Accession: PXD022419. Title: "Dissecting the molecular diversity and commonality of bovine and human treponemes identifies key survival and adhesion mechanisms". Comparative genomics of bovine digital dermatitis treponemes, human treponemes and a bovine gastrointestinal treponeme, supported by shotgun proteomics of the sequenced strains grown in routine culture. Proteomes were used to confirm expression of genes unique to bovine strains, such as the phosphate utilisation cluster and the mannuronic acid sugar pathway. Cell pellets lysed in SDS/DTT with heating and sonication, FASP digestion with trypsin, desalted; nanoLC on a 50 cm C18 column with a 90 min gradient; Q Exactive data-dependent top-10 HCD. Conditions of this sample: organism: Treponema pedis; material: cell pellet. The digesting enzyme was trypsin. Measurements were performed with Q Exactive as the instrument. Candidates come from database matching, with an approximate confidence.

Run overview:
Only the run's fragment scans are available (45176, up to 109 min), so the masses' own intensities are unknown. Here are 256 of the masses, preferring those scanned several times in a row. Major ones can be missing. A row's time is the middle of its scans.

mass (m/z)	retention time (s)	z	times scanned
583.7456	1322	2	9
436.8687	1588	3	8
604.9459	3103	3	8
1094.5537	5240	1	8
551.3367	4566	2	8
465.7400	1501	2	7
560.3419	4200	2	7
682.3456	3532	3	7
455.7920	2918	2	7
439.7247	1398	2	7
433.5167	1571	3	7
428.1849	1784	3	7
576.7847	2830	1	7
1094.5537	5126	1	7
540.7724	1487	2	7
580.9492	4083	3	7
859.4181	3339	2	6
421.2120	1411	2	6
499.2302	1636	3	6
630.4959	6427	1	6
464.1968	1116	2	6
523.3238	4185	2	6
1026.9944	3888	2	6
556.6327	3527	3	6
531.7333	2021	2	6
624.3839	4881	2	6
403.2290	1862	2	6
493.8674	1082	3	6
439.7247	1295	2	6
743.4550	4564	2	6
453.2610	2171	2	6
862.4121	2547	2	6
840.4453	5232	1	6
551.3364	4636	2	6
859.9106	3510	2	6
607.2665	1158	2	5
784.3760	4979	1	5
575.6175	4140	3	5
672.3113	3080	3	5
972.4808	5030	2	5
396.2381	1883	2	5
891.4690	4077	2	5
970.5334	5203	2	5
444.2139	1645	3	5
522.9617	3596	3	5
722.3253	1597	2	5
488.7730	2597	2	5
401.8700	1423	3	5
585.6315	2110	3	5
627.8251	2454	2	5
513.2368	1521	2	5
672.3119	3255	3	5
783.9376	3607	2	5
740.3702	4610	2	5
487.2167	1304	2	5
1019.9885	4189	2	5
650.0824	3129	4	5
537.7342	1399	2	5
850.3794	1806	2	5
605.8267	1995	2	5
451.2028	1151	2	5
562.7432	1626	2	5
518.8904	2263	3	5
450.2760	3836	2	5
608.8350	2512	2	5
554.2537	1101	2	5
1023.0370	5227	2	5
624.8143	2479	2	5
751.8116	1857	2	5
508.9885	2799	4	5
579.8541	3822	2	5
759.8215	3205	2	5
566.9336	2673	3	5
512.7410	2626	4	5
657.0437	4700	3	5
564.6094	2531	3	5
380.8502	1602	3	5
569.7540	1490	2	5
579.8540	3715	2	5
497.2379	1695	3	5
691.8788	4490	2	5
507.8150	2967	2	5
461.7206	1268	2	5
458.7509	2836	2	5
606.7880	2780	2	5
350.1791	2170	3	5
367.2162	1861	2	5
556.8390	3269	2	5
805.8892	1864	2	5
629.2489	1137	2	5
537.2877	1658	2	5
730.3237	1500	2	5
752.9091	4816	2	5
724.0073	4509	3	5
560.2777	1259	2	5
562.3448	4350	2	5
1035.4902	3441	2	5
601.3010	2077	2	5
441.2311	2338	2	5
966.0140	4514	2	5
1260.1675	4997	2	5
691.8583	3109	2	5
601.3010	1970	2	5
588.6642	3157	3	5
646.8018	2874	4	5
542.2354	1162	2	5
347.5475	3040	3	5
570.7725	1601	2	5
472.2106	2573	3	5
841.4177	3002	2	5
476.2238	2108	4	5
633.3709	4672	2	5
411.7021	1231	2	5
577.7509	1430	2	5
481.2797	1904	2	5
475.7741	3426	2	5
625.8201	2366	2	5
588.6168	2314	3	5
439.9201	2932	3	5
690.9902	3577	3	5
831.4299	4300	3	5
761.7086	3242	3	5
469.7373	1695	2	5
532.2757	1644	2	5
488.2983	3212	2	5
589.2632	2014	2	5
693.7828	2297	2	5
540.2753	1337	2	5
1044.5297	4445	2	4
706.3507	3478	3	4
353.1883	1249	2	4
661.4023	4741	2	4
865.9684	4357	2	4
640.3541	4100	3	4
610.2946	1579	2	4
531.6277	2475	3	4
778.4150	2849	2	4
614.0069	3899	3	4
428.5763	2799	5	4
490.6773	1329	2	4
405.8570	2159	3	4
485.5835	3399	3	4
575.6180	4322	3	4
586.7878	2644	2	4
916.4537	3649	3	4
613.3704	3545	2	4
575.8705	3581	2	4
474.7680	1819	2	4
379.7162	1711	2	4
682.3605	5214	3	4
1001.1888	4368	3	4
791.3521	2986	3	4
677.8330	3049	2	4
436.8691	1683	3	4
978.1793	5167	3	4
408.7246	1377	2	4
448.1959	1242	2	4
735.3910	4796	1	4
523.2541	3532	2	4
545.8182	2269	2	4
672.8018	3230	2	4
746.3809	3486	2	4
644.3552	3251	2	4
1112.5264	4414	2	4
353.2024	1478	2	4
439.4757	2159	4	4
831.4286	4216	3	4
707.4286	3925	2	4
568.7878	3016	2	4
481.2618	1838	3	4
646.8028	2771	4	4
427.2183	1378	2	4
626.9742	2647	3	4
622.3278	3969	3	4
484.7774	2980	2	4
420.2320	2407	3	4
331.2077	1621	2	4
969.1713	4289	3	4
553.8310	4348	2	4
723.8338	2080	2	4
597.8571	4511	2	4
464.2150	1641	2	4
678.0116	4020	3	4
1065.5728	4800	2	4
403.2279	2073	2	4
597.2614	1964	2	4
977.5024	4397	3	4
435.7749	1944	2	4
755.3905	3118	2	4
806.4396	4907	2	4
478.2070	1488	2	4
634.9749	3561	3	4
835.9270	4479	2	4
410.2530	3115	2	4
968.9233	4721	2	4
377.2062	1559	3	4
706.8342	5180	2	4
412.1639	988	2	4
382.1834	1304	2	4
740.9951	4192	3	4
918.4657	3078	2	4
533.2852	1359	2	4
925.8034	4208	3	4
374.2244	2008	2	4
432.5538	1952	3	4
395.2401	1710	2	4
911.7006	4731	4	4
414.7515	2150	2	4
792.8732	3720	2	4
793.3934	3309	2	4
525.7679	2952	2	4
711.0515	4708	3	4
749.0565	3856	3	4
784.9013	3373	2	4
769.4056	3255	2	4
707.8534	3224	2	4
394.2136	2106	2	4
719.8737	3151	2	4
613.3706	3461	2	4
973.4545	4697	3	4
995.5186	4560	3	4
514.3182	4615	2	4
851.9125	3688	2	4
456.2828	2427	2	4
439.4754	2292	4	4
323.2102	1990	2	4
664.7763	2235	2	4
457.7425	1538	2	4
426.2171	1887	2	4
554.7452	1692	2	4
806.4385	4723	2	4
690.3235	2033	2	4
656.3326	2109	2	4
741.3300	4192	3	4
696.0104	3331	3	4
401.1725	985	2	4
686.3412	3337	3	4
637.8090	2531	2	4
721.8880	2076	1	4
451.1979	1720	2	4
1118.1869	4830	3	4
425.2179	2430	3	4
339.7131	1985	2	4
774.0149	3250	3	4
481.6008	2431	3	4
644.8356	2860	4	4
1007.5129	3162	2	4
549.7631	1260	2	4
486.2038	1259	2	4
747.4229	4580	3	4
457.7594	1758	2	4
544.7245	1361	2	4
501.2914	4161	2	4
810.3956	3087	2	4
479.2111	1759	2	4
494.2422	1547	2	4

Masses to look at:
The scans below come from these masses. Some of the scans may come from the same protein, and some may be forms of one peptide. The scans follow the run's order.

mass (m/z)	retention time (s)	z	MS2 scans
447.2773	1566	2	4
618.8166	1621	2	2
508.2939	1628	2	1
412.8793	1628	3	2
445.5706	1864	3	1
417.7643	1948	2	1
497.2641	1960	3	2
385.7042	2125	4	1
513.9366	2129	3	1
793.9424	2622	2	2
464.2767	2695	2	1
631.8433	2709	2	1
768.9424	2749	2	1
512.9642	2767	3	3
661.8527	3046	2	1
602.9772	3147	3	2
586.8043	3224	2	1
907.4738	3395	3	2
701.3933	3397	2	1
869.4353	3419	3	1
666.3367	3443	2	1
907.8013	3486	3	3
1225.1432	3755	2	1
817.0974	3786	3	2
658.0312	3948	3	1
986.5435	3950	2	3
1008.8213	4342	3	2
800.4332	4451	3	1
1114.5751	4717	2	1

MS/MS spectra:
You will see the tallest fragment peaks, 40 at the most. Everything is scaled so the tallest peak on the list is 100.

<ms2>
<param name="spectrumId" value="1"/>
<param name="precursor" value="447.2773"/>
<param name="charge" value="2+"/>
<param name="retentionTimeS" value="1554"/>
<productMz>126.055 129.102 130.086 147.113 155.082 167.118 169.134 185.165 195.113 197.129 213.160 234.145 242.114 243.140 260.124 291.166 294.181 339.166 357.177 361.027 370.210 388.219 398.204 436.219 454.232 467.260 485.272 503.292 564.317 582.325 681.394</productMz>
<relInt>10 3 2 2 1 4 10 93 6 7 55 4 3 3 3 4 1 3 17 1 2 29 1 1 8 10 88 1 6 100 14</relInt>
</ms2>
Matches:
1) VIVPPPGSK: 99%
Protein: Peroxiredoxin (TPE_2589, S6A545, Treponema pedis)
Marked peaks: y1-H2O+ = 129.102, y1-NH3+ = 130.086, y1+ = 147.113, PG internal = 155.082, PP-CO internal = 167.118, VP-CO internal = 169.134, a2+ = 185.165, PP internal = 195.113, VP internal = 197.129, b2+ = 213.160, y2+ = 234.145, PGS internal = 242.114, y5++ = 243.140, y3+ = 291.166, VPP internal = 294.181, PPGS internal = 339.166, y4-H2O+ = 370.210, y4+ = 388.219, PPPGS internal = 436.219, y5-H2O+ = 467.260, y5+ = 485.272, y6-H2O+ = 564.317, y6+ = 582.325, y7+ = 681.394

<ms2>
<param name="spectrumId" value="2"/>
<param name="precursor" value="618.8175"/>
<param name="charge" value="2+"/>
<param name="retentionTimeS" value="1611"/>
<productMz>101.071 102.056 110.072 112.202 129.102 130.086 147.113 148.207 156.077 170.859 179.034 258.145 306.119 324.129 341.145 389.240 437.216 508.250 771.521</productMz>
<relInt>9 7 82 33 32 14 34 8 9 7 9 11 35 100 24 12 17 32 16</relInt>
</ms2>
Matches:
1) ADHLAPENLEK: 98%
Protein: Glycine--tRNA ligase (glyS, S5ZYR0, Treponema pedis)
Marked peaks: imm. E = 102.056, imm. H = 110.072, y1-H2O+ = 129.102, y1-NH3+ = 130.086, y1+ = 147.113, y2-H2O+ = 258.145, b3-H2O+ = 306.119, b3+ = 324.129, PEN internal = 341.145, y3+ = 389.240, b4+ = 437.216, b5+ = 508.250

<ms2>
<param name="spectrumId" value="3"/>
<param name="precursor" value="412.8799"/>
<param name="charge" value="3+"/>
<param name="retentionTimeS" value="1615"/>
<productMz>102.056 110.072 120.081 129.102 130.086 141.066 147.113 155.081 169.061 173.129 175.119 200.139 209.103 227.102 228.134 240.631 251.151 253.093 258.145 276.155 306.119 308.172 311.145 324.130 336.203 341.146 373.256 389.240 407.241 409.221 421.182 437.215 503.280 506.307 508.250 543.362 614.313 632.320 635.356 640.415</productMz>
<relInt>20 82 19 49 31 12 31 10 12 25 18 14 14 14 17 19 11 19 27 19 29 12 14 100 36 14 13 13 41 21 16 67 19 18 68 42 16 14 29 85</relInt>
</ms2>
The same neutral mass as scan 2, at another charge and at about the same time. The peaks in common include scan 2's b3+, b4+, b5+, y1+ and y3+.
Matches:
1) ADHLAPENLEK: 99%
Protein: Glycine--tRNA ligase (glyS, S5ZYR0, Treponema pedis)
Marked peaks: imm. E = 102.056, imm. H = 110.072, y1-H2O+ = 129.102, y1-NH3+ = 130.086, y1+ = 147.113, b2-H2O+ = 169.061, NL-CO internal = 200.139, PE internal = 227.102, NL internal = 228.134, HL internal = 251.151, DH internal = 253.093, y2-H2O+ = 258.145, y2+ = 276.155, b3-H2O+ = 306.119, b3+ = 324.130, PEN internal = 341.146, y3+ = 389.240, a4+ = 409.221, b4+ = 437.215, y4+ = 503.280, b5+ = 508.250, y5-H2O+ = 614.313, y5+ = 632.320

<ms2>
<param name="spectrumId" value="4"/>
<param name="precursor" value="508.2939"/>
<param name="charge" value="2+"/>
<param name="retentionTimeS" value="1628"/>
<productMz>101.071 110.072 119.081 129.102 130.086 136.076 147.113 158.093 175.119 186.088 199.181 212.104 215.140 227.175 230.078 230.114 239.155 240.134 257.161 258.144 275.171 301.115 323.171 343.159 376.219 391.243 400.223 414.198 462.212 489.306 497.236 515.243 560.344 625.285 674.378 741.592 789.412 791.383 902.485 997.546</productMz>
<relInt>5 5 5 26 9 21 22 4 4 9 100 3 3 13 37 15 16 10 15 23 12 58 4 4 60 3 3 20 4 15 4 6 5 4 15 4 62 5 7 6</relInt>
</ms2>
Matches:
1) IIDNAITQK: 99%
Protein: DNA polymerase I (polA, S6A494, Treponema pedis)
Marked peaks: imm. Q = 101.071, y1-H2O+ = 129.102, y1-NH3+ = 130.086, y1+ = 147.113, NA-CO internal = 158.093, NA internal = 186.088, a2+ = 199.181, TQ-H2O internal = 212.104, IT internal = 215.140, b2+ = 227.175, DN internal = 230.078, TQ internal = 230.114, y2-H2O+ = 257.161, y2-NH3+ = 258.144, y2+ = 275.171, DNA internal = 301.115, IDN internal = 343.159, y3+ = 376.219, IDNA internal = 414.198, y4+ = 489.306, y5+ = 560.344, y6+ = 674.378, y7+ = 789.412, y8+ = 902.485

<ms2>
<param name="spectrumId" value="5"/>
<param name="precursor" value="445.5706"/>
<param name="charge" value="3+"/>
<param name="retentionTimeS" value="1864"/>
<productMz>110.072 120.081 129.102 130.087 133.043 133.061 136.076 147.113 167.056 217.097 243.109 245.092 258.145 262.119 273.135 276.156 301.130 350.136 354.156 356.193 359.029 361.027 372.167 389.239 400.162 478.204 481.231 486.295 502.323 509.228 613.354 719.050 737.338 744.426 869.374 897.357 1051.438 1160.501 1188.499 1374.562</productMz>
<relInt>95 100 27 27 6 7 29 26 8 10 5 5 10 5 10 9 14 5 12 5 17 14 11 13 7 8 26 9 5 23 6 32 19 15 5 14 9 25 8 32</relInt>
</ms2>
Matches:
1) KGENFSSVPLEK: 90%
Protein: DNA polymerase I (polA, S6A494, Treponema pedis)
Marked peaks: imm. F = 120.081, y1-H2O+ = 129.102, y1-NH3+ = 130.087, y1+ = 147.113, y2-H2O+ = 258.145, y2+ = 276.156, y3+ = 389.239, y4+ = 486.295
Likely co-fragmented peptide: HYAHIDC(cam)PGHADYVK, 4+, precursor 446.46. Ions: b2+ = 301.130, b3+ = 372.167, b4+ = 509.228, b6+ = 737.338, b9+ = 1051.438, b10+ = 1188.499, b12+ = 1374.562

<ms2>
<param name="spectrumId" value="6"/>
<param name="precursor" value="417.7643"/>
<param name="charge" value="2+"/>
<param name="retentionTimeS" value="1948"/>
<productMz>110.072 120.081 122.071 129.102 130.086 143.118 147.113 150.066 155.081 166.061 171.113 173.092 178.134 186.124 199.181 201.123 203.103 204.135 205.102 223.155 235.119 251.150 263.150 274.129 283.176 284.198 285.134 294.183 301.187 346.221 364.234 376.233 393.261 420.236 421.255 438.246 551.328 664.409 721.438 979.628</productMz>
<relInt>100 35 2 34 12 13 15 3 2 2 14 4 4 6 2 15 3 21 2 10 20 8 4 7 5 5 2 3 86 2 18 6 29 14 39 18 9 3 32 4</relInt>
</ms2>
Matches:
1) LGLLHPGK: 99%
Protein: Peroxiredoxin (TPE_2589, S6A545, Treponema pedis)
Marked peaks: imm. H = 110.072, y1-H2O+ = 129.102, y1-NH3+ = 130.086, a2+ = 143.118, y1+ = 147.113, PG internal = 155.081, b2+ = 171.113, y2-H2O+ = 186.124, y2+ = 204.135, LH-CO internal = 223.155, HP internal = 235.119, LH internal = 251.150, y3-H2O+ = 283.176, b3+ = 284.198, y3+ = 301.187, LLH internal = 364.234, y4-H2O+ = 420.236, GLLH internal = 421.255, y4+ = 438.246, y5+ = 551.328, y6+ = 664.409, y7+ = 721.438

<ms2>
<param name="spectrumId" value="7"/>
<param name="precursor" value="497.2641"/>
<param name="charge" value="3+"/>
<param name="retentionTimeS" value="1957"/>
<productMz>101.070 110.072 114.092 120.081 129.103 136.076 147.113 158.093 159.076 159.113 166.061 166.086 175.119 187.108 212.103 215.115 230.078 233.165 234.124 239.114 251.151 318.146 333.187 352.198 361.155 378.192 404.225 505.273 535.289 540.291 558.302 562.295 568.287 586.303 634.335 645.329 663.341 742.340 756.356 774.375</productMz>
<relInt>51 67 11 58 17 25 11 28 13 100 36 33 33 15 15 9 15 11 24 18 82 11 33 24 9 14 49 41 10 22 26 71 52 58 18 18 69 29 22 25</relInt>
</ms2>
Matches:
1) IHTSFIQTGTATGR: 99%
Protein: DNA polymerase I (polA, S6A494, Treponema pedis)
Marked peaks: imm. Q = 101.070, imm. H = 110.072, imm. F = 120.081, y1-NH3+ = 158.093, TG internal = 159.076, y1+ = 175.119, y2-NH3+ = 215.115, HT internal = 239.114, b2+ = 251.151, y3+ = 333.187, b3+ = 352.198, y4+ = 404.225, y5+ = 505.273, a5+ = 558.302, y6+ = 562.295, b5-H2O+ = 568.287, b5+ = 586.303, y7-H2O+ = 645.329, y7+ = 663.341, y8-NH3+ = 774.375

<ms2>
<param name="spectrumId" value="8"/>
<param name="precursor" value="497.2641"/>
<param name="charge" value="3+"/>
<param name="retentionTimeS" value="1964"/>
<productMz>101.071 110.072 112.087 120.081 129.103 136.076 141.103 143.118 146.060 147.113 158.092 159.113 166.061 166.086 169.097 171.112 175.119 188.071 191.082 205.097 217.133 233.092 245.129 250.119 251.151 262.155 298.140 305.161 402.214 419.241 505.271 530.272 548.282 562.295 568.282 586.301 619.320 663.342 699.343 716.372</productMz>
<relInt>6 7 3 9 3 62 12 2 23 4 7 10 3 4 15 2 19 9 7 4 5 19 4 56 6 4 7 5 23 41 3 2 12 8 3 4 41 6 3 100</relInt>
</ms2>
Same precursor as scan 7 and at about the same time. The peaks in common include that scan's b2+, b5+, y1+, y5+, y6+ and y7+.
Matches:
1) IHTSFIQTGTATGR: 90%
Protein: DNA polymerase I (polA, S6A494, Treponema pedis)
Marked peaks: imm. Q = 101.071, imm. H = 110.072, imm. R-NH3 = 112.087, imm. F = 120.081, y1-NH3+ = 158.092, y1+ = 175.119, b2+ = 251.151, y5+ = 505.271, y6+ = 562.295, b5+ = 586.301, y7+ = 663.342
Likely co-fragmented peptide: NYPAEPFR, 2+, precursor 497.24. Ions: y3+ = 419.241, y4+ = 548.282, y5+ = 619.320, y6+ = 716.372

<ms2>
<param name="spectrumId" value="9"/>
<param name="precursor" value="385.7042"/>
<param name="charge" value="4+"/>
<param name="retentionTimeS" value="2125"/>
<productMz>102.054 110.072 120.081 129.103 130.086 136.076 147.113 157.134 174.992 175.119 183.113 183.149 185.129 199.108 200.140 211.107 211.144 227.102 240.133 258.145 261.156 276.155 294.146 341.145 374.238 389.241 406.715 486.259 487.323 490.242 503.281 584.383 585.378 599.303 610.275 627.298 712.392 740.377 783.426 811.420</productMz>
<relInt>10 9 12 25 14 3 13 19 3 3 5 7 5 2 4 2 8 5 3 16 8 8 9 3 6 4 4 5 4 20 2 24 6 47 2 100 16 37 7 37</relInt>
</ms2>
Relative to scan 2, the neutral mass is about 303.17 Da heavier. Recurring here: that scan's y1+ and y3+. Shifted by that mass: that scan's b3+ to 627.298 (b5+ here), b4+ to 740.377 (b6+ here), b5+ to 811.420 (b7+ here).
Matches:
1) FRADHLAPENLEK: 99%
Protein: Glycine--tRNA ligase (glyS, S5ZYR0, Treponema pedis)
Marked peaks: imm. E = 102.054, imm. H = 110.072, imm. F = 120.081, y1-H2O+ = 129.103, y1-NH3+ = 130.086, y1+ = 147.113, LA-CO internal = 157.134, LA internal = 185.129, PE-CO internal = 199.108, PE internal = 227.102, y2-H2O+ = 258.145, y2+ = 276.155, PEN internal = 341.145, y3+ = 389.241, y4-NH3+ = 486.259, b4+ = 490.242, y4+ = 503.281, a5+ = 599.303, b5-NH3+ = 610.275, b5+ = 627.298, a6+ = 712.392, b6+ = 740.377, a7+ = 783.426, b7+ = 811.420

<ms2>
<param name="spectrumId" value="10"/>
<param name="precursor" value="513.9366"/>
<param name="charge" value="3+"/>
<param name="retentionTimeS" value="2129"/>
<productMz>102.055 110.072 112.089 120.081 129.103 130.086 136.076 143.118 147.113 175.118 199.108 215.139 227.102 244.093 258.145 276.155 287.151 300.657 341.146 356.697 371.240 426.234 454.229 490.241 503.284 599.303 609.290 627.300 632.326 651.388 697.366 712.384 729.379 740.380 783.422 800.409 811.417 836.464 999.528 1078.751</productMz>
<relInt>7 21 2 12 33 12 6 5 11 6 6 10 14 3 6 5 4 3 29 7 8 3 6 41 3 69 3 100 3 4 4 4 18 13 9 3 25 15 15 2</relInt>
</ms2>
The same neutral mass as scan 9, at another charge and at about the same time. Shared peaks include that scan's b4+, b5+, b6+, b7+, y1+, y2+ and y4+.
Matches:
1) FRADHLAPENLEK: 99%
Protein: Glycine--tRNA ligase (glyS, S5ZYR0, Treponema pedis)
Marked peaks: imm. E = 102.055, imm. H = 110.072, imm. R-NH3 = 112.089, imm. F = 120.081, y1-H2O+ = 129.103, y1-NH3+ = 130.086, y1+ = 147.113, PE-CO internal = 199.108, PE internal = 227.102, EN internal = 244.093, y2-H2O+ = 258.145, y2+ = 276.155, b2-NH3+ = 287.151, PEN internal = 341.146, PENL internal = 454.229, b4+ = 490.241, y4+ = 503.284, a5+ = 599.303, b5-H2O+ = 609.290, b5+ = 627.300, y5+ = 632.326, y6+ = 729.379, b6+ = 740.380, a7+ = 783.422, y7+ = 800.409, b7+ = 811.417

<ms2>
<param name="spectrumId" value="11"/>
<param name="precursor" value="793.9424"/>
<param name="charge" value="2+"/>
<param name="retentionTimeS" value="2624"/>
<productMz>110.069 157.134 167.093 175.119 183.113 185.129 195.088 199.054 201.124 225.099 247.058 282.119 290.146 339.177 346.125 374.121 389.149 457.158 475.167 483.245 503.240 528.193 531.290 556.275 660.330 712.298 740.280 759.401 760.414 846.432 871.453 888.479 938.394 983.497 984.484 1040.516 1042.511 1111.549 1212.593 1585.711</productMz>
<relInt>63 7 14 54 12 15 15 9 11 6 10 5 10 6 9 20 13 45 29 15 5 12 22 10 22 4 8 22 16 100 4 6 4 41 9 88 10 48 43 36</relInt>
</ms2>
Matches:
1) IAVNTSIQGSAADIVK: 60%
Protein: DNA polymerase I (polA, S6A494, Treponema pedis), if the peptide is right
Marked peaks: a2+ = 157.134, b2+ = 185.129, y8+ = 760.414, y9-NH3+ = 871.453, y9+ = 888.479

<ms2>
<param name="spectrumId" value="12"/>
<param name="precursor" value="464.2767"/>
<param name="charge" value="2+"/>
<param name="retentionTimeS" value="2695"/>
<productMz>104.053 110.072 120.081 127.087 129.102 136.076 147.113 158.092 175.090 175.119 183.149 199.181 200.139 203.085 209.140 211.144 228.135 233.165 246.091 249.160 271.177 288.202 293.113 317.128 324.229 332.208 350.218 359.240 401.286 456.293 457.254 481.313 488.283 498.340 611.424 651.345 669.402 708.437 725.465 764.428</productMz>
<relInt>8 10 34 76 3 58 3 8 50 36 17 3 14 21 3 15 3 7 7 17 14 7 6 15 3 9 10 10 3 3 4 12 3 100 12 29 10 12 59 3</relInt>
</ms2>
Matches:
1) AMNLPIIR: 99%
Protein: DNA polymerase I (polA, S6A494, Treponema pedis)
Marked peaks: imm. M = 104.053, y1-NH3+ = 158.092, a2+ = 175.090, y1+ = 175.119, LP-CO internal = 183.149, NL-CO internal = 200.139, b2+ = 203.085, LP internal = 211.144, NL internal = 228.135, MN internal = 246.091, y2-NH3+ = 271.177, y2+ = 288.202, b3+ = 317.128, LPI internal = 324.229, y3+ = 401.286, y4-NH3+ = 481.313, y4+ = 498.340, y5+ = 611.424, y6-NH3+ = 708.437, y6+ = 725.465

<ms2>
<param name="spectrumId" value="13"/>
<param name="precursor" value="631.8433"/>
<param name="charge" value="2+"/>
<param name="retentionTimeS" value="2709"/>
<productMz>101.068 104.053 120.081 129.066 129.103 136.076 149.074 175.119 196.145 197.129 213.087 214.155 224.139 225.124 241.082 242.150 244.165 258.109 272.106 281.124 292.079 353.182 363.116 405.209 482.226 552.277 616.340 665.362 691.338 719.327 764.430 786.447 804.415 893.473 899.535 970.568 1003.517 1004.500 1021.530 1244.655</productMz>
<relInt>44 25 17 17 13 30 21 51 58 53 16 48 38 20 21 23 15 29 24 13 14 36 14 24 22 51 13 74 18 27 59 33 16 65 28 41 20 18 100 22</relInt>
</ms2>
Matches:
1) QLQEVLFTER: 99%
Protein: DNA polymerase I (polA, S6A494, Treponema pedis)
Marked peaks: imm. F = 120.081, y1+ = 175.119, a2+ = 214.155, b2-H2O+ = 224.139, b2-NH3+ = 225.124, b2+ = 242.150, QE internal = 258.109, b3-NH3+ = 353.182, y3+ = 405.209, b4-NH3+ = 482.226, y4+ = 552.277, y5+ = 665.362, y6+ = 764.430, y7+ = 893.473, y8-H2O+ = 1003.517, y8-NH3+ = 1004.500, y8+ = 1021.530

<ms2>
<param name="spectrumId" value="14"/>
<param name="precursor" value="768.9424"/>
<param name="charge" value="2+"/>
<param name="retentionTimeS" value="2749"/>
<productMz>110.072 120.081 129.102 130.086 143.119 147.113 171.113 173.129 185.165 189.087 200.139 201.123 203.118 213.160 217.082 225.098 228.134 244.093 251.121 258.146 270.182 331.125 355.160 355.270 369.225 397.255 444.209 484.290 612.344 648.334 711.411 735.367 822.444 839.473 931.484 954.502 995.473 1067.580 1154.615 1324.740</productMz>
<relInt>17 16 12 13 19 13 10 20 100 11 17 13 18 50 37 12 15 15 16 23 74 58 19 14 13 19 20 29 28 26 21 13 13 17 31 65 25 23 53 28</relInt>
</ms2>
Matches:
1) LVGLSIDQVQSHLK: 99%
Protein: Peroxiredoxin (TPE_2589, S6A545, Treponema pedis)
Marked peaks: imm. H = 110.072, y1-H2O+ = 129.102, y1-NH3+ = 130.086, GL-CO internal = 143.119, y1+ = 147.113, GL internal = 171.113, LS-CO internal = 173.129, a2+ = 185.165, QV-CO internal = 200.139, LS internal = 201.123, b2+ = 213.160, SH internal = 225.098, QV internal = 228.134, DQ internal = 244.093, GLS internal = 258.146, b3+ = 270.182, y3+ = 397.255, y4+ = 484.290, y5+ = 612.344, y6+ = 711.411, y7-NH3+ = 822.444, y7+ = 839.473, y8+ = 954.502, y9+ = 1067.580, y10+ = 1154.615, y12+ = 1324.740
Likely co-fragmented peptide: SENLVLM(ox)SPEQFK, 2+, precursor 769.39. Ions: b2+ = 217.082, b3+ = 331.125, b4+ = 444.209, y5+ = 648.334, y6+ = 735.367

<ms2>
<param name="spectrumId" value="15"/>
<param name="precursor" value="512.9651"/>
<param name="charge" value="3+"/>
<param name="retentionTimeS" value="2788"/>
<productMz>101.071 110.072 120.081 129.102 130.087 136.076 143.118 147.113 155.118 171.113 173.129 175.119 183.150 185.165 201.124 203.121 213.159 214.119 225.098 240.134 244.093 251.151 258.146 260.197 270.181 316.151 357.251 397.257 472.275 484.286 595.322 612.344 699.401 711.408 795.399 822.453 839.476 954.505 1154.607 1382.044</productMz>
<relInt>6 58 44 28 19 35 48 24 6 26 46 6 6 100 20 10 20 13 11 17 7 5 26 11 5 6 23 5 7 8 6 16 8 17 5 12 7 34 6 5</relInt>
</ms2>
Same neutral mass as scan 14, in a different charge state. Shared peaks include scan 14's y1+, y3+, y4+, y5+, y6+, y7+, y8+ and y10+.
Matches:
1) LVGLSIDQVQSHLK: 99%
Protein: Peroxiredoxin (TPE_2589, S6A545, Treponema pedis)
Marked peaks: imm. Q = 101.071, imm. H = 110.072, y1-H2O+ = 129.102, y1-NH3+ = 130.087, GL-CO internal = 143.118, y1+ = 147.113, GL internal = 171.113, LS-CO internal = 173.129, a2+ = 185.165, LS internal = 201.124, b2+ = 213.159, SH internal = 225.098, GLS-H2O internal = 240.134, DQ internal = 244.093, HL internal = 251.151, GLS internal = 258.146, y2+ = 260.197, b3+ = 270.181, SID internal = 316.151, y3+ = 397.257, y4+ = 484.286, y5-NH3+ = 595.322, y5+ = 612.344, y6+ = 711.408, y7-NH3+ = 822.453, y7+ = 839.476, y8+ = 954.505, y10+ = 1154.607

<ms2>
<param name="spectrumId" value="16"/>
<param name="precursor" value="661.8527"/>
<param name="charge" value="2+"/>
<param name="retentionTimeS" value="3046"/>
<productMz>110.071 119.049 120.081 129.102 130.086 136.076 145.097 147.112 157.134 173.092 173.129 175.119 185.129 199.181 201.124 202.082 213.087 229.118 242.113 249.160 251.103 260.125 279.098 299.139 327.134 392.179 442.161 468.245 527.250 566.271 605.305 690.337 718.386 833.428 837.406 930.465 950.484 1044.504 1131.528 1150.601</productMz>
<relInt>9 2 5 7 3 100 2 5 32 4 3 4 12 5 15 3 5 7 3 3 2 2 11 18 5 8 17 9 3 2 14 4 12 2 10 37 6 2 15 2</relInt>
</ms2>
Matches:
1) TASLIFGTEIDR: 90%
Protein: DNA polymerase I (polA, S6A494, Treponema pedis)
Marked peaks: imm. F = 120.081, a2+ = 145.097, b2+ = 173.092, y1+ = 175.119, b3-H2O+ = 242.113, b3+ = 260.125, y6+ = 690.337, y7+ = 837.406, y8+ = 950.484, y10+ = 1150.601
Likely co-fragmented peptide: ALYYDLISNPDIHGTYK, 3+, precursor 661.67. Ions: y1+ = 147.112, b2+ = 185.129, y4+ = 468.245, y5+ = 605.305, y6+ = 718.386, y8+ = 930.465, y9+ = 1044.504

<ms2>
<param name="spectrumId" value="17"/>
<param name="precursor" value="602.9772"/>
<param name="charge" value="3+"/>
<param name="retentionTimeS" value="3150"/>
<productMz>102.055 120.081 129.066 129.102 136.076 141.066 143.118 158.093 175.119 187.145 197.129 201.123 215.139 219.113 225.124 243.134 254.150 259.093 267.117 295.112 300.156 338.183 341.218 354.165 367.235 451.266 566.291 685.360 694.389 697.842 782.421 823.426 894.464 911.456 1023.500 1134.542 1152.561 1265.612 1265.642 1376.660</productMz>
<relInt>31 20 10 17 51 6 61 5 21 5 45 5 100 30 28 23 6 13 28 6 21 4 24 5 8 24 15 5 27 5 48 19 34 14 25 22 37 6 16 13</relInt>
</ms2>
Matches:
1) ELGIEIEEAEKDIYR: 99%
Protein: DNA polymerase I (polA, S6A494, Treponema pedis)
Marked peaks: a1+ = 102.055, imm. Y = 136.076, y1-NH3+ = 158.093, y1+ = 175.119, a2+ = 215.139, b2-H2O+ = 225.124, b2+ = 243.134, EE internal = 259.093, b3+ = 300.156, y2+ = 338.183, y3+ = 451.266, y4+ = 566.291, y5+ = 694.389, y11++ = 697.842, y6+ = 823.426, y7+ = 894.464, y8+ = 1023.500, y9-H2O+ = 1134.542, y9+ = 1152.561, y10+ = 1265.642, y11-H2O+ = 1376.660

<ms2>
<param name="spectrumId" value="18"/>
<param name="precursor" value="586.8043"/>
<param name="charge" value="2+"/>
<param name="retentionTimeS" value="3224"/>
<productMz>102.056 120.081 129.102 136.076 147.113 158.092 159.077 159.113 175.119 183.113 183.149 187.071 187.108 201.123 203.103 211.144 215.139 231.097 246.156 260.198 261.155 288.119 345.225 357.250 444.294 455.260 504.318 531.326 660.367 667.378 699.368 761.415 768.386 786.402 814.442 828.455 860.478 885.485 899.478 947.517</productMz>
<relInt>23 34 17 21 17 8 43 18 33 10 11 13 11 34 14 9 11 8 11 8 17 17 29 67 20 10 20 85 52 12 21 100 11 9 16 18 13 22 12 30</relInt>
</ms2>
Matches:
1) TGEAFYFPLK: 99%
Protein: DNA polymerase I (polA, S6A494, Treponema pedis)
Marked peaks: imm. E = 102.056, imm. F = 120.081, y1-H2O+ = 129.102, imm. Y = 136.076, y1+ = 147.113, b2+ = 159.077, y2+ = 260.198, b3+ = 288.119, y3+ = 357.250, y4+ = 504.318, y5+ = 667.378, y7+ = 885.485
Likely co-fragmented peptide: INDKDILSVTESVVAR, 3+, precursor 586.99. Ions: y1+ = 175.119, y2+ = 246.156, y3+ = 345.225, y4+ = 444.294, y5+ = 531.326, y6+ = 660.367, b6+ = 699.368, y7+ = 761.415, b8+ = 899.478, y9+ = 947.517

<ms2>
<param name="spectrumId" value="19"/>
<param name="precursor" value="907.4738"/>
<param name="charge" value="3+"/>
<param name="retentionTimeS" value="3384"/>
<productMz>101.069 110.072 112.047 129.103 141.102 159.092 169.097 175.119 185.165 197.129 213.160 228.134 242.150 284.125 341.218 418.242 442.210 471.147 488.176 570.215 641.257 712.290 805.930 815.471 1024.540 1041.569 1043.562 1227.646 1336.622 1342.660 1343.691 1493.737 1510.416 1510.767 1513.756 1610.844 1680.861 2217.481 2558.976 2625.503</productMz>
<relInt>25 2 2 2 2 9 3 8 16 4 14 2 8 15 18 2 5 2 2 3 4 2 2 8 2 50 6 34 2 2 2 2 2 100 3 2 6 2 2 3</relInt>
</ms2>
Matches:
1) VLQISDNNGVAVPADWPENGLIKDR: 90%
Protein: Peroxiredoxin (TPE_2589, S6A545, Treponema pedis)
Marked peaks: imm. Q = 101.069, PA-CO internal = 141.102, imm. W = 159.092, PA internal = 169.097, y1+ = 175.119, a2+ = 185.165, VP internal = 197.129, b2+ = 213.160, GVA internal = 228.134, LQ internal = 242.150, PAD internal = 284.125, b3+ = 341.218, y3+ = 418.242, y7+ = 815.471, y9-NH3+ = 1024.540, y9+ = 1041.569, y10+ = 1227.646, y11+ = 1342.660, y13+ = 1510.767, y15+ = 1680.861

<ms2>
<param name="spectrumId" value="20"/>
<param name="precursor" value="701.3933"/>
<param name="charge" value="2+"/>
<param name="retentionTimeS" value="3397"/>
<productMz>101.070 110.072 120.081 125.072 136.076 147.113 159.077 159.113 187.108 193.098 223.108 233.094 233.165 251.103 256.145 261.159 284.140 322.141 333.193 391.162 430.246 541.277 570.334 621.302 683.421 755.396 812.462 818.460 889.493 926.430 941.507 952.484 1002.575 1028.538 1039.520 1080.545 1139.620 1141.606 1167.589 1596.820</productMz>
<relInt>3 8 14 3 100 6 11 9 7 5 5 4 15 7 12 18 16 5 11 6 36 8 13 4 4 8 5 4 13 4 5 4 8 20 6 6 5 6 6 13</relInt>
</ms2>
Matches:
1) LFISEELPNIAR: 99%
Protein: DNA polymerase I (polA, S6A494, Treponema pedis)
Marked peaks: imm. F = 120.081, a2+ = 233.165, b2+ = 261.159, y5+ = 570.334, y6+ = 683.421, y7+ = 812.462, y8+ = 941.507, y9+ = 1028.538, y10+ = 1141.606
Likely co-fragmented peptide: TGYSVSPDGTHIAFLQPWK, 3+, precursor 702.02. Ions: y1+ = 147.113, b2+ = 159.077, b3+ = 322.141, y2+ = 333.193, y3+ = 430.246, y6+ = 818.460, y7+ = 889.493, y8+ = 1002.575, y14+ = 1596.820

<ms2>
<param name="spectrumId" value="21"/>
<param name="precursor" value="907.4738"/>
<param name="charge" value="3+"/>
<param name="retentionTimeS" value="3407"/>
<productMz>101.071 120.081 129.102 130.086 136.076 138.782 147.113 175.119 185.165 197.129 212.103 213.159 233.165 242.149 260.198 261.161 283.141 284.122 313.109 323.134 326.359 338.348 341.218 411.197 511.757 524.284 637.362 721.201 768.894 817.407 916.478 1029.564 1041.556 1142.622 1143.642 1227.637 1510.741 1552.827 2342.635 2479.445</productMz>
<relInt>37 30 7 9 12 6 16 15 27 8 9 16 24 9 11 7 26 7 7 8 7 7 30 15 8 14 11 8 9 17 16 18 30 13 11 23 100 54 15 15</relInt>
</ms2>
Same precursor as scan 19 and at about the same time. Shared peaks include scan 19's b2+, b3+, y1+, y9+, y10+ and y13+.
Matches:
1) VLQISDNNGVAVPADWPENGLIKDR: 90%
Protein: Peroxiredoxin (TPE_2589, S6A545, Treponema pedis)
Marked peaks: imm. Q = 101.071, y1+ = 175.119, a2+ = 185.165, b2+ = 213.159, PAD internal = 284.122, b3+ = 341.218, y9+ = 1041.556, y10+ = 1227.637, y13+ = 1510.741

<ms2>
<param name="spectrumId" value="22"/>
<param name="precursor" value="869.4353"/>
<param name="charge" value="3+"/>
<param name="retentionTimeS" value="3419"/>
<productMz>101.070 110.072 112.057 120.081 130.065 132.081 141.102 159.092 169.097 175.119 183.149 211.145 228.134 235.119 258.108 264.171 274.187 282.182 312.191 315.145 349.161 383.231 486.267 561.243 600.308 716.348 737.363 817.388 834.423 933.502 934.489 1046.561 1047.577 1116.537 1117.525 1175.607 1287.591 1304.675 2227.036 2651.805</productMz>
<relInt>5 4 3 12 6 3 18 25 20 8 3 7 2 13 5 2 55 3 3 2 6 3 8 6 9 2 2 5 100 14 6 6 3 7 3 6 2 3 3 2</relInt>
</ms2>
Matches: none found
Some peaks fit a peptide that may have been co-isolated: APLTGFENTANWQEIVPHNPDVR, 3+, precursor 869.10. Ions: b2+ = 169.097, y1+ = 175.119, y2+ = 274.187, b3+ = 282.182, b4+ = 383.231, y4+ = 486.267, y5+ = 600.308, y7+ = 834.423, b11+ = 1116.537

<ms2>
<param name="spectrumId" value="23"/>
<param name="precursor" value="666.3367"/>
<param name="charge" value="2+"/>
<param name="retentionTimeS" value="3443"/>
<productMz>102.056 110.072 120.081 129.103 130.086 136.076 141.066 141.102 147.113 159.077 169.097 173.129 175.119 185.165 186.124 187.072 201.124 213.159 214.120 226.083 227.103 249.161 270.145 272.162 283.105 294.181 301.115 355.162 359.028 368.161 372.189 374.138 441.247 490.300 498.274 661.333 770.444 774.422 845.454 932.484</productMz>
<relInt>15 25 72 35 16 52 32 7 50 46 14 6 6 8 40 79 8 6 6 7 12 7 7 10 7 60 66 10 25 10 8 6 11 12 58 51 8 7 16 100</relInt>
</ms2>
Matches:
1) GENVSALYGFFK: 99%
Protein: DNA polymerase I (polA, S6A494, Treponema pedis)
Marked peaks: imm. E = 102.056, imm. F = 120.081, y1-H2O+ = 129.103, y1-NH3+ = 130.086, imm. Y = 136.076, y1+ = 147.113, a2+ = 159.077, NV-CO internal = 186.124, b2+ = 187.072, NV internal = 214.120, SAL internal = 272.162, b3-H2O+ = 283.105, y2+ = 294.181, b3+ = 301.115, YGF internal = 368.161, NVSA internal = 372.189, y3+ = 441.247, y4+ = 498.274, y5+ = 661.333, y6+ = 774.422, y7+ = 845.454, y8+ = 932.484

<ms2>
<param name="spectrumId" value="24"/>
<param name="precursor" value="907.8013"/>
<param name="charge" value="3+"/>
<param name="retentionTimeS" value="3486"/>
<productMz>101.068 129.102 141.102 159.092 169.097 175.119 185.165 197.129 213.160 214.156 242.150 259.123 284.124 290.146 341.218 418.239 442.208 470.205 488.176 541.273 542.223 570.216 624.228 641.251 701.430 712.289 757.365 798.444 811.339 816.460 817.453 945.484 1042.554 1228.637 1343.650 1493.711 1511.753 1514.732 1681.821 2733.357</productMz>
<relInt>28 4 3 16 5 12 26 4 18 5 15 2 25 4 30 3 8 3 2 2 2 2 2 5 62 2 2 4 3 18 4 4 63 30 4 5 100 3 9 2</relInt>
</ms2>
Relative to scan 19, this peptide measures about 0.98 Da heavier. Shared peaks include scan 19's b2+, b3+, y1+ and y3+. Moved by the same mass: scan 19's y7+ to 816.460, y9+ to 1042.554, y10+ to 1228.637, y11+ to 1343.650, y13+ to 1511.753.
Matches:
1) VLQISDNNGVAVPADWPEN(deam)GLIKDR: 99%
Protein: Peroxiredoxin (TPE_2589, S6A545, Treponema pedis)
Marked peaks: PA-CO internal = 141.102, imm. W = 159.092, PA internal = 169.097, y1+ = 175.119, a2+ = 185.165, VP internal = 197.129, b2+ = 213.160, LQ-CO internal = 214.156, LQ internal = 242.150, PAD internal = 284.124, y2+ = 290.146, b3+ = 341.218, y3+ = 418.239, PADW internal = 470.205, y6+ = 701.430, y7-H2O+ = 798.444, y7+ = 816.460, y9+ = 1042.554, y10+ = 1228.637, y11+ = 1343.650, y13+ = 1511.753

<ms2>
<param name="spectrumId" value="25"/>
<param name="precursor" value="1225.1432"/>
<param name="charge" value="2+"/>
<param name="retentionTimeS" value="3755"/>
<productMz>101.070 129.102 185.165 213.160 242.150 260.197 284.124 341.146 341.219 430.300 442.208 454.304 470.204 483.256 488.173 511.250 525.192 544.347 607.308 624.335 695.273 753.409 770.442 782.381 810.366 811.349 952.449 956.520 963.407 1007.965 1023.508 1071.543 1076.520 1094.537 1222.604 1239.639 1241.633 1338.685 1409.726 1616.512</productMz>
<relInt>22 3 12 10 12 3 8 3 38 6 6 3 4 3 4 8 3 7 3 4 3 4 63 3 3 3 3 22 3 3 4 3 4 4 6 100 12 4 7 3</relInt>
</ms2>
Against scan 19, this peptide measures about 271.13 Da lighter. Recurring here: scan 19's b2+ and b3+. Moved by the same mass: that scan's y7+ to 544.347 (y5+ here), y9+ to 770.442 (y7+ here), y10+ to 956.520 (y8+ here), y11+ to 1071.543 (y9+ here), y13+ to 1239.639 (y11+ here).
Matches:
1) VLQISDNNGVAVPADWPENGLIK: 99%
Protein: Peroxiredoxin (TPE_2589, S6A545, Treponema pedis)
Marked peaks: imm. Q = 101.070, y1-H2O+ = 129.102, a2+ = 185.165, b2+ = 213.160, LQ internal = 242.150, y2+ = 260.197, PAD internal = 284.124, PEN internal = 341.146, b3+ = 341.219, y4+ = 430.300, b4+ = 454.304, PADW internal = 470.204, PENGL internal = 511.250, y5+ = 544.347, PENGLI internal = 624.335, y7-NH3+ = 753.409, y7+ = 770.442, y8+ = 956.520, b10-NH3+ = 1023.508, y9+ = 1071.543, y11-NH3+ = 1222.604, y11+ = 1239.639

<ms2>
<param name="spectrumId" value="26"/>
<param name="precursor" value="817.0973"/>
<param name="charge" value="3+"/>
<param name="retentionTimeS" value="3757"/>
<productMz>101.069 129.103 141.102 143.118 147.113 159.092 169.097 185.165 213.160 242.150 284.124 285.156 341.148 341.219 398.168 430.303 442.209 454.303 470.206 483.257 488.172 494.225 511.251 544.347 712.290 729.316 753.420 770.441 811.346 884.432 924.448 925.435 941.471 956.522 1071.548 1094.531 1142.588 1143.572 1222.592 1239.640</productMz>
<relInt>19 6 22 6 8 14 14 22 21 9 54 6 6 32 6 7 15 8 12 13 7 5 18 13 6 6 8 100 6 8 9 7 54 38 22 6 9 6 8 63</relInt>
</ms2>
Same neutral mass as scan 25, in a different charge state and at about the same time. Recurring here: that scan's b3+, b4+, y4+, y5+, y7+, y8+, y9+ and y11+.
Matches:
1) VLQISDNNGVAVPADWPENGLIK: 99%
Protein: Peroxiredoxin (TPE_2589, S6A545, Treponema pedis)
Marked peaks: y1-H2O+ = 129.103, PA-CO internal = 141.102, y1+ = 147.113, imm. W = 159.092, PA internal = 169.097, a2+ = 185.165, b2+ = 213.160, LQ internal = 242.150, PAD internal = 284.124, NGL internal = 285.156, PEN internal = 341.148, b3+ = 341.219, PENG internal = 398.168, y4+ = 430.303, b4+ = 454.303, PADW internal = 470.206, PENGL internal = 511.251, y5+ = 544.347, y7-NH3+ = 753.420, y7+ = 770.441, b9-NH3+ = 924.448, b9+ = 941.471, y8+ = 956.522, y9+ = 1071.548, y10+ = 1142.588, y11+ = 1239.640

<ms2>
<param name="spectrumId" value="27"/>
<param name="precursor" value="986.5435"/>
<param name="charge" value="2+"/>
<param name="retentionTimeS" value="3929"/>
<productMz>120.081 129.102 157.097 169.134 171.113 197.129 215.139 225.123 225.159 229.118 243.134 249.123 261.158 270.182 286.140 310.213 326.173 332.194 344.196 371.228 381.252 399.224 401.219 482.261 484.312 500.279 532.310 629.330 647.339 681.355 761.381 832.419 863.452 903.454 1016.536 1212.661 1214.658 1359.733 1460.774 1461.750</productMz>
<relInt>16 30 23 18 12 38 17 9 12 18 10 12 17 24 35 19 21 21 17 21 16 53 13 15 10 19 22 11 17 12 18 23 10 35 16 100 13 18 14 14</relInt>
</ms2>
Matches:
1) LGVEITFPVIAANDSIANK: 99%
Protein: Peroxiredoxin (TPE_2589, S6A545, Treponema pedis)
Marked peaks: imm. F = 120.081, y1-H2O+ = 129.102, GV internal = 157.097, PV-CO internal = 169.134, b2+ = 171.113, PV internal = 197.129, IT internal = 215.139, EI-H2O internal = 225.123, VE internal = 229.118, EI internal = 243.134, TF internal = 249.123, y2+ = 261.158, b3+ = 270.182, GVE internal = 286.140, PVI internal = 310.213, y3+ = 332.194, FPV internal = 344.196, a4+ = 371.228, PVIA internal = 381.252, b4+ = 399.224, y5+ = 532.310, y6-H2O+ = 629.330, y6+ = 647.339, y7+ = 761.381, y8+ = 832.419, y9+ = 903.454, y10+ = 1016.536, y12+ = 1212.661, y13+ = 1359.733, y14+ = 1460.774

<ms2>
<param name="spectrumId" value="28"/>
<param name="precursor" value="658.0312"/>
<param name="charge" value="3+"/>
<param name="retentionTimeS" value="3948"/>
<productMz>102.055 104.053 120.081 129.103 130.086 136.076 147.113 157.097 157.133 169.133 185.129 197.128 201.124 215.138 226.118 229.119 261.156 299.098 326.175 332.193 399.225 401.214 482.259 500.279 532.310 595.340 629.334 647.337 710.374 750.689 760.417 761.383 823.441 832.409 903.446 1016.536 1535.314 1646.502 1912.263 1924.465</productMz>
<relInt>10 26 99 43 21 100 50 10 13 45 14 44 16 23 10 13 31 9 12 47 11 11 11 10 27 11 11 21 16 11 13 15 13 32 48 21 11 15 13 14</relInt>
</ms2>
Same neutral mass as scan 27, in a different charge state and at about the same time. The peaks in common include that scan's y2+, y3+, y5+, y6+, y7+, y8+, y9+ and y10+.
Matches:
1) LGVEITFPVIAANDSIANK: 98%
Protein: Peroxiredoxin (TPE_2589, S6A545, Treponema pedis)
Marked peaks: imm. E = 102.055, imm. F = 120.081, y1-H2O+ = 129.103, y1-NH3+ = 130.086, y1+ = 147.113, GV internal = 157.097, IA-CO internal = 157.133, PV-CO internal = 169.133, IA internal = 185.129, PV internal = 197.128, SI internal = 201.124, IT internal = 215.138, VE internal = 229.119, y2+ = 261.156, y3+ = 332.193, b4+ = 399.225, y5+ = 532.310, b6-H2O+ = 595.340, y6+ = 647.337, b7+ = 760.417, y7+ = 761.383, y8+ = 832.409, y9+ = 903.446, y10+ = 1016.536

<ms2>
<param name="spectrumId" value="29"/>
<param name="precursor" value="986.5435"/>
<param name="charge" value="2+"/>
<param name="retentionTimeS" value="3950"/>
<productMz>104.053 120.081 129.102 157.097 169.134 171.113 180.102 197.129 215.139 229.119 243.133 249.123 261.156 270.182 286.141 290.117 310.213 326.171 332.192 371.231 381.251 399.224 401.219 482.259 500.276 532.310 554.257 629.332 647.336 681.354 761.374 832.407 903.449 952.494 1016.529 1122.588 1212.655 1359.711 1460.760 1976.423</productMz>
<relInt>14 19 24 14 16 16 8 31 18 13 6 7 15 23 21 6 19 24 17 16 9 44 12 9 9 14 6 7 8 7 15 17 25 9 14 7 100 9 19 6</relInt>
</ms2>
The same precursor as scan 27 and at about the same time. The peaks in common include scan 27's y6+, y7+, y8+, y9+, y10+, y12+, y13+ and y14+.
Matches:
1) LGVEITFPVIAANDSIANK: 99%
Protein: Peroxiredoxin (TPE_2589, S6A545, Treponema pedis)
Marked peaks: imm. F = 120.081, y1-H2O+ = 129.102, GV internal = 157.097, PV-CO internal = 169.134, b2+ = 171.113, PV internal = 197.129, IT internal = 215.139, VE internal = 229.119, EI internal = 243.133, TF internal = 249.123, y2+ = 261.156, b3+ = 270.182, GVE internal = 286.141, PVI internal = 310.213, y3+ = 332.192, a4+ = 371.231, PVIA internal = 381.251, b4+ = 399.224, y5+ = 532.310, y6-H2O+ = 629.332, y6+ = 647.336, y7+ = 761.374, y8+ = 832.407, y9+ = 903.449, y10+ = 1016.529, y12+ = 1212.655, y13+ = 1359.711, y14+ = 1460.760

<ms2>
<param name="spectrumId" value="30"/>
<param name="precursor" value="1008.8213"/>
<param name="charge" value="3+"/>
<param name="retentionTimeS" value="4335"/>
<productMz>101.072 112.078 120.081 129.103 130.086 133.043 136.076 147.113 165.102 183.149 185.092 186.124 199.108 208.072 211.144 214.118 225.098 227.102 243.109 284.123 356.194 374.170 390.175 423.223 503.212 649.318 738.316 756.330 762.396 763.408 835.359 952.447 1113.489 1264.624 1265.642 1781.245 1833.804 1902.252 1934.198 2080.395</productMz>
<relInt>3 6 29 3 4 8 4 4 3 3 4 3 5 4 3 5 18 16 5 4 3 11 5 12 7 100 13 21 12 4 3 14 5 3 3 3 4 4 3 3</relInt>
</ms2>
Matches:
1) SHPADFTPVC(cam)TTEFVAFQNLLPEFEK: 90%
Protein: Peroxiredoxin (TPE_2589, S6A545, Treponema pedis)
Marked peaks: imm. Q = 101.072, imm. F = 120.081, y1-H2O+ = 129.103, y1-NH3+ = 130.086, imm. C(cam) = 133.043, y1+ = 147.113, LP-CO internal = 183.149, TP internal = 199.108, LP internal = 211.144, b2+ = 225.098, PE internal = 227.102, QN internal = 243.109, PAD internal = 284.123, QNL internal = 356.194, PEF internal = 374.170, FQN internal = 390.175, y3+ = 423.223, PEFE internal = 503.212, y5+ = 649.318, b7-H2O+ = 738.316, b7+ = 756.330, y6+ = 762.396, b9+ = 952.447

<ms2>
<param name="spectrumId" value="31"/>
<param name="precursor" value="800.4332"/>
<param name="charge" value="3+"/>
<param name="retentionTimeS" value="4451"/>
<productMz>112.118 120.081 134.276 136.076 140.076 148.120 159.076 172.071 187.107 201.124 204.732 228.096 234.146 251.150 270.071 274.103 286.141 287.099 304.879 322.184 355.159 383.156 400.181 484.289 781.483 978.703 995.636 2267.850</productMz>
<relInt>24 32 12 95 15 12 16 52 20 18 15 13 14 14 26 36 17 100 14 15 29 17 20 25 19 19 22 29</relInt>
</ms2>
Matches:
1) GNDLISADYSQIELVLLAHLSK: 90%
Protein: DNA polymerase I (polA, S6A494, Treponema pedis)
Marked peaks: imm. Y = 136.076, SA internal = 159.076, b2+ = 172.071, IS internal = 201.124, y2+ = 234.146, HL internal = 251.150, b3-NH3+ = 270.071, SAD internal = 274.103, b3+ = 287.099, b4-NH3+ = 383.156, b4+ = 400.181, y4+ = 484.289, y7+ = 781.483

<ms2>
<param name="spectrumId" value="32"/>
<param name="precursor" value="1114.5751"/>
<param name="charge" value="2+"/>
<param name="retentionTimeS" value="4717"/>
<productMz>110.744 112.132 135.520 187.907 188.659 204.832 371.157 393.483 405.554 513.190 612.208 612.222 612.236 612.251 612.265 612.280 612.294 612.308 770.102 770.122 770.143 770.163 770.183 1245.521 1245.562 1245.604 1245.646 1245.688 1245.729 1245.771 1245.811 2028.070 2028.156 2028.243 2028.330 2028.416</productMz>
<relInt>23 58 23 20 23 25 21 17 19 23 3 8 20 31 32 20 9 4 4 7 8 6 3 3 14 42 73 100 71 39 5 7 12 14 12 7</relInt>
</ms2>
Matches: unidentified

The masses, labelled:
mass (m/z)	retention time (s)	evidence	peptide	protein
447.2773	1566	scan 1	VIVPPPGSK	Peroxiredoxin (S6A545)
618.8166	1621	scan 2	ADHLAPENLEK	glyS
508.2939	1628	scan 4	IIDNAITQK	polA
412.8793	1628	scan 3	ADHLAPENLEK	glyS
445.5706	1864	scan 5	KGENFSSVPLEK	polA
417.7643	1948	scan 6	LGLLHPGK	Peroxiredoxin (S6A545)
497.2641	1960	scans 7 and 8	IHTSFIQTGTATGR	polA
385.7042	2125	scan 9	FRADHLAPENLEK	glyS
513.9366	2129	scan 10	FRADHLAPENLEK	glyS
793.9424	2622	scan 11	IAVNTSIQGSAADIVK (uncertain)	polA, if the peptide is right
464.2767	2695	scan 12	AMNLPIIR	polA
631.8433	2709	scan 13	QLQEVLFTER	polA
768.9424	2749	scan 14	LVGLSIDQVQSHLK	Peroxiredoxin (S6A545)
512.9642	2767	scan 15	LVGLSIDQVQSHLK	Peroxiredoxin (S6A545)
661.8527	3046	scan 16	TASLIFGTEIDR	polA
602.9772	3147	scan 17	ELGIEIEEAEKDIYR	polA
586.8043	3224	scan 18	TGEAFYFPLK	polA
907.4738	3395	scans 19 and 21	VLQISDNNGVAVPADWPENGLIKDR	Peroxiredoxin (S6A545)
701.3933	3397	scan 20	LFISEELPNIAR	polA
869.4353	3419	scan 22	not assigned	-
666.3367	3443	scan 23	GENVSALYGFFK	polA
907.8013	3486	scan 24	VLQISDNNGVAVPADWPEN(deam)GLIKDR	Peroxiredoxin (S6A545)
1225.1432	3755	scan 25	VLQISDNNGVAVPADWPENGLIK	Peroxiredoxin (S6A545)
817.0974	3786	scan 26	VLQISDNNGVAVPADWPENGLIK	Peroxiredoxin (S6A545)
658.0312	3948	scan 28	LGVEITFPVIAANDSIANK	Peroxiredoxin (S6A545)
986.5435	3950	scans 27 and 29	LGVEITFPVIAANDSIANK	Peroxiredoxin (S6A545)
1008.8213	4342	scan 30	SHPADFTPVC(cam)TTEFVAFQNLLPEFEK	Peroxiredoxin (S6A545)
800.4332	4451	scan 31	GNDLISADYSQIELVLLAHLSK	polA
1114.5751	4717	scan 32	not assigned	-

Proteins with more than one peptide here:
- Scans 1, 6, 14, 15, 19, 21, 24, 25, 26, 27, 28, 29 and 30: 7 peptides of Peroxiredoxin (TPE_2589, S6A545, Treponema pedis). These scans cover residues 58-83, 88-101, 110-136 and 176-209 of its 232 residues.
- Scans 2, 3, 9 and 10: 2 peptides of Glycine--tRNA ligase (glyS, S5ZYR0, Treponema pedis). These scans cover residues 100-112 of its 451 residues.
- Scans 4, 5, 7, 8, 12, 13, 16, 17, 18, 20, 23 and 31: 11 peptides of DNA polymerase I (polA, S6A494, Treponema pedis). These scans cover residues 36-47, 104-111, 277-288, 354-362, 389-398, 496-507, 571-585, 598-607, 666-679, 709-730 and 748-759 of its 939 residues. Scan 11 may belong here too.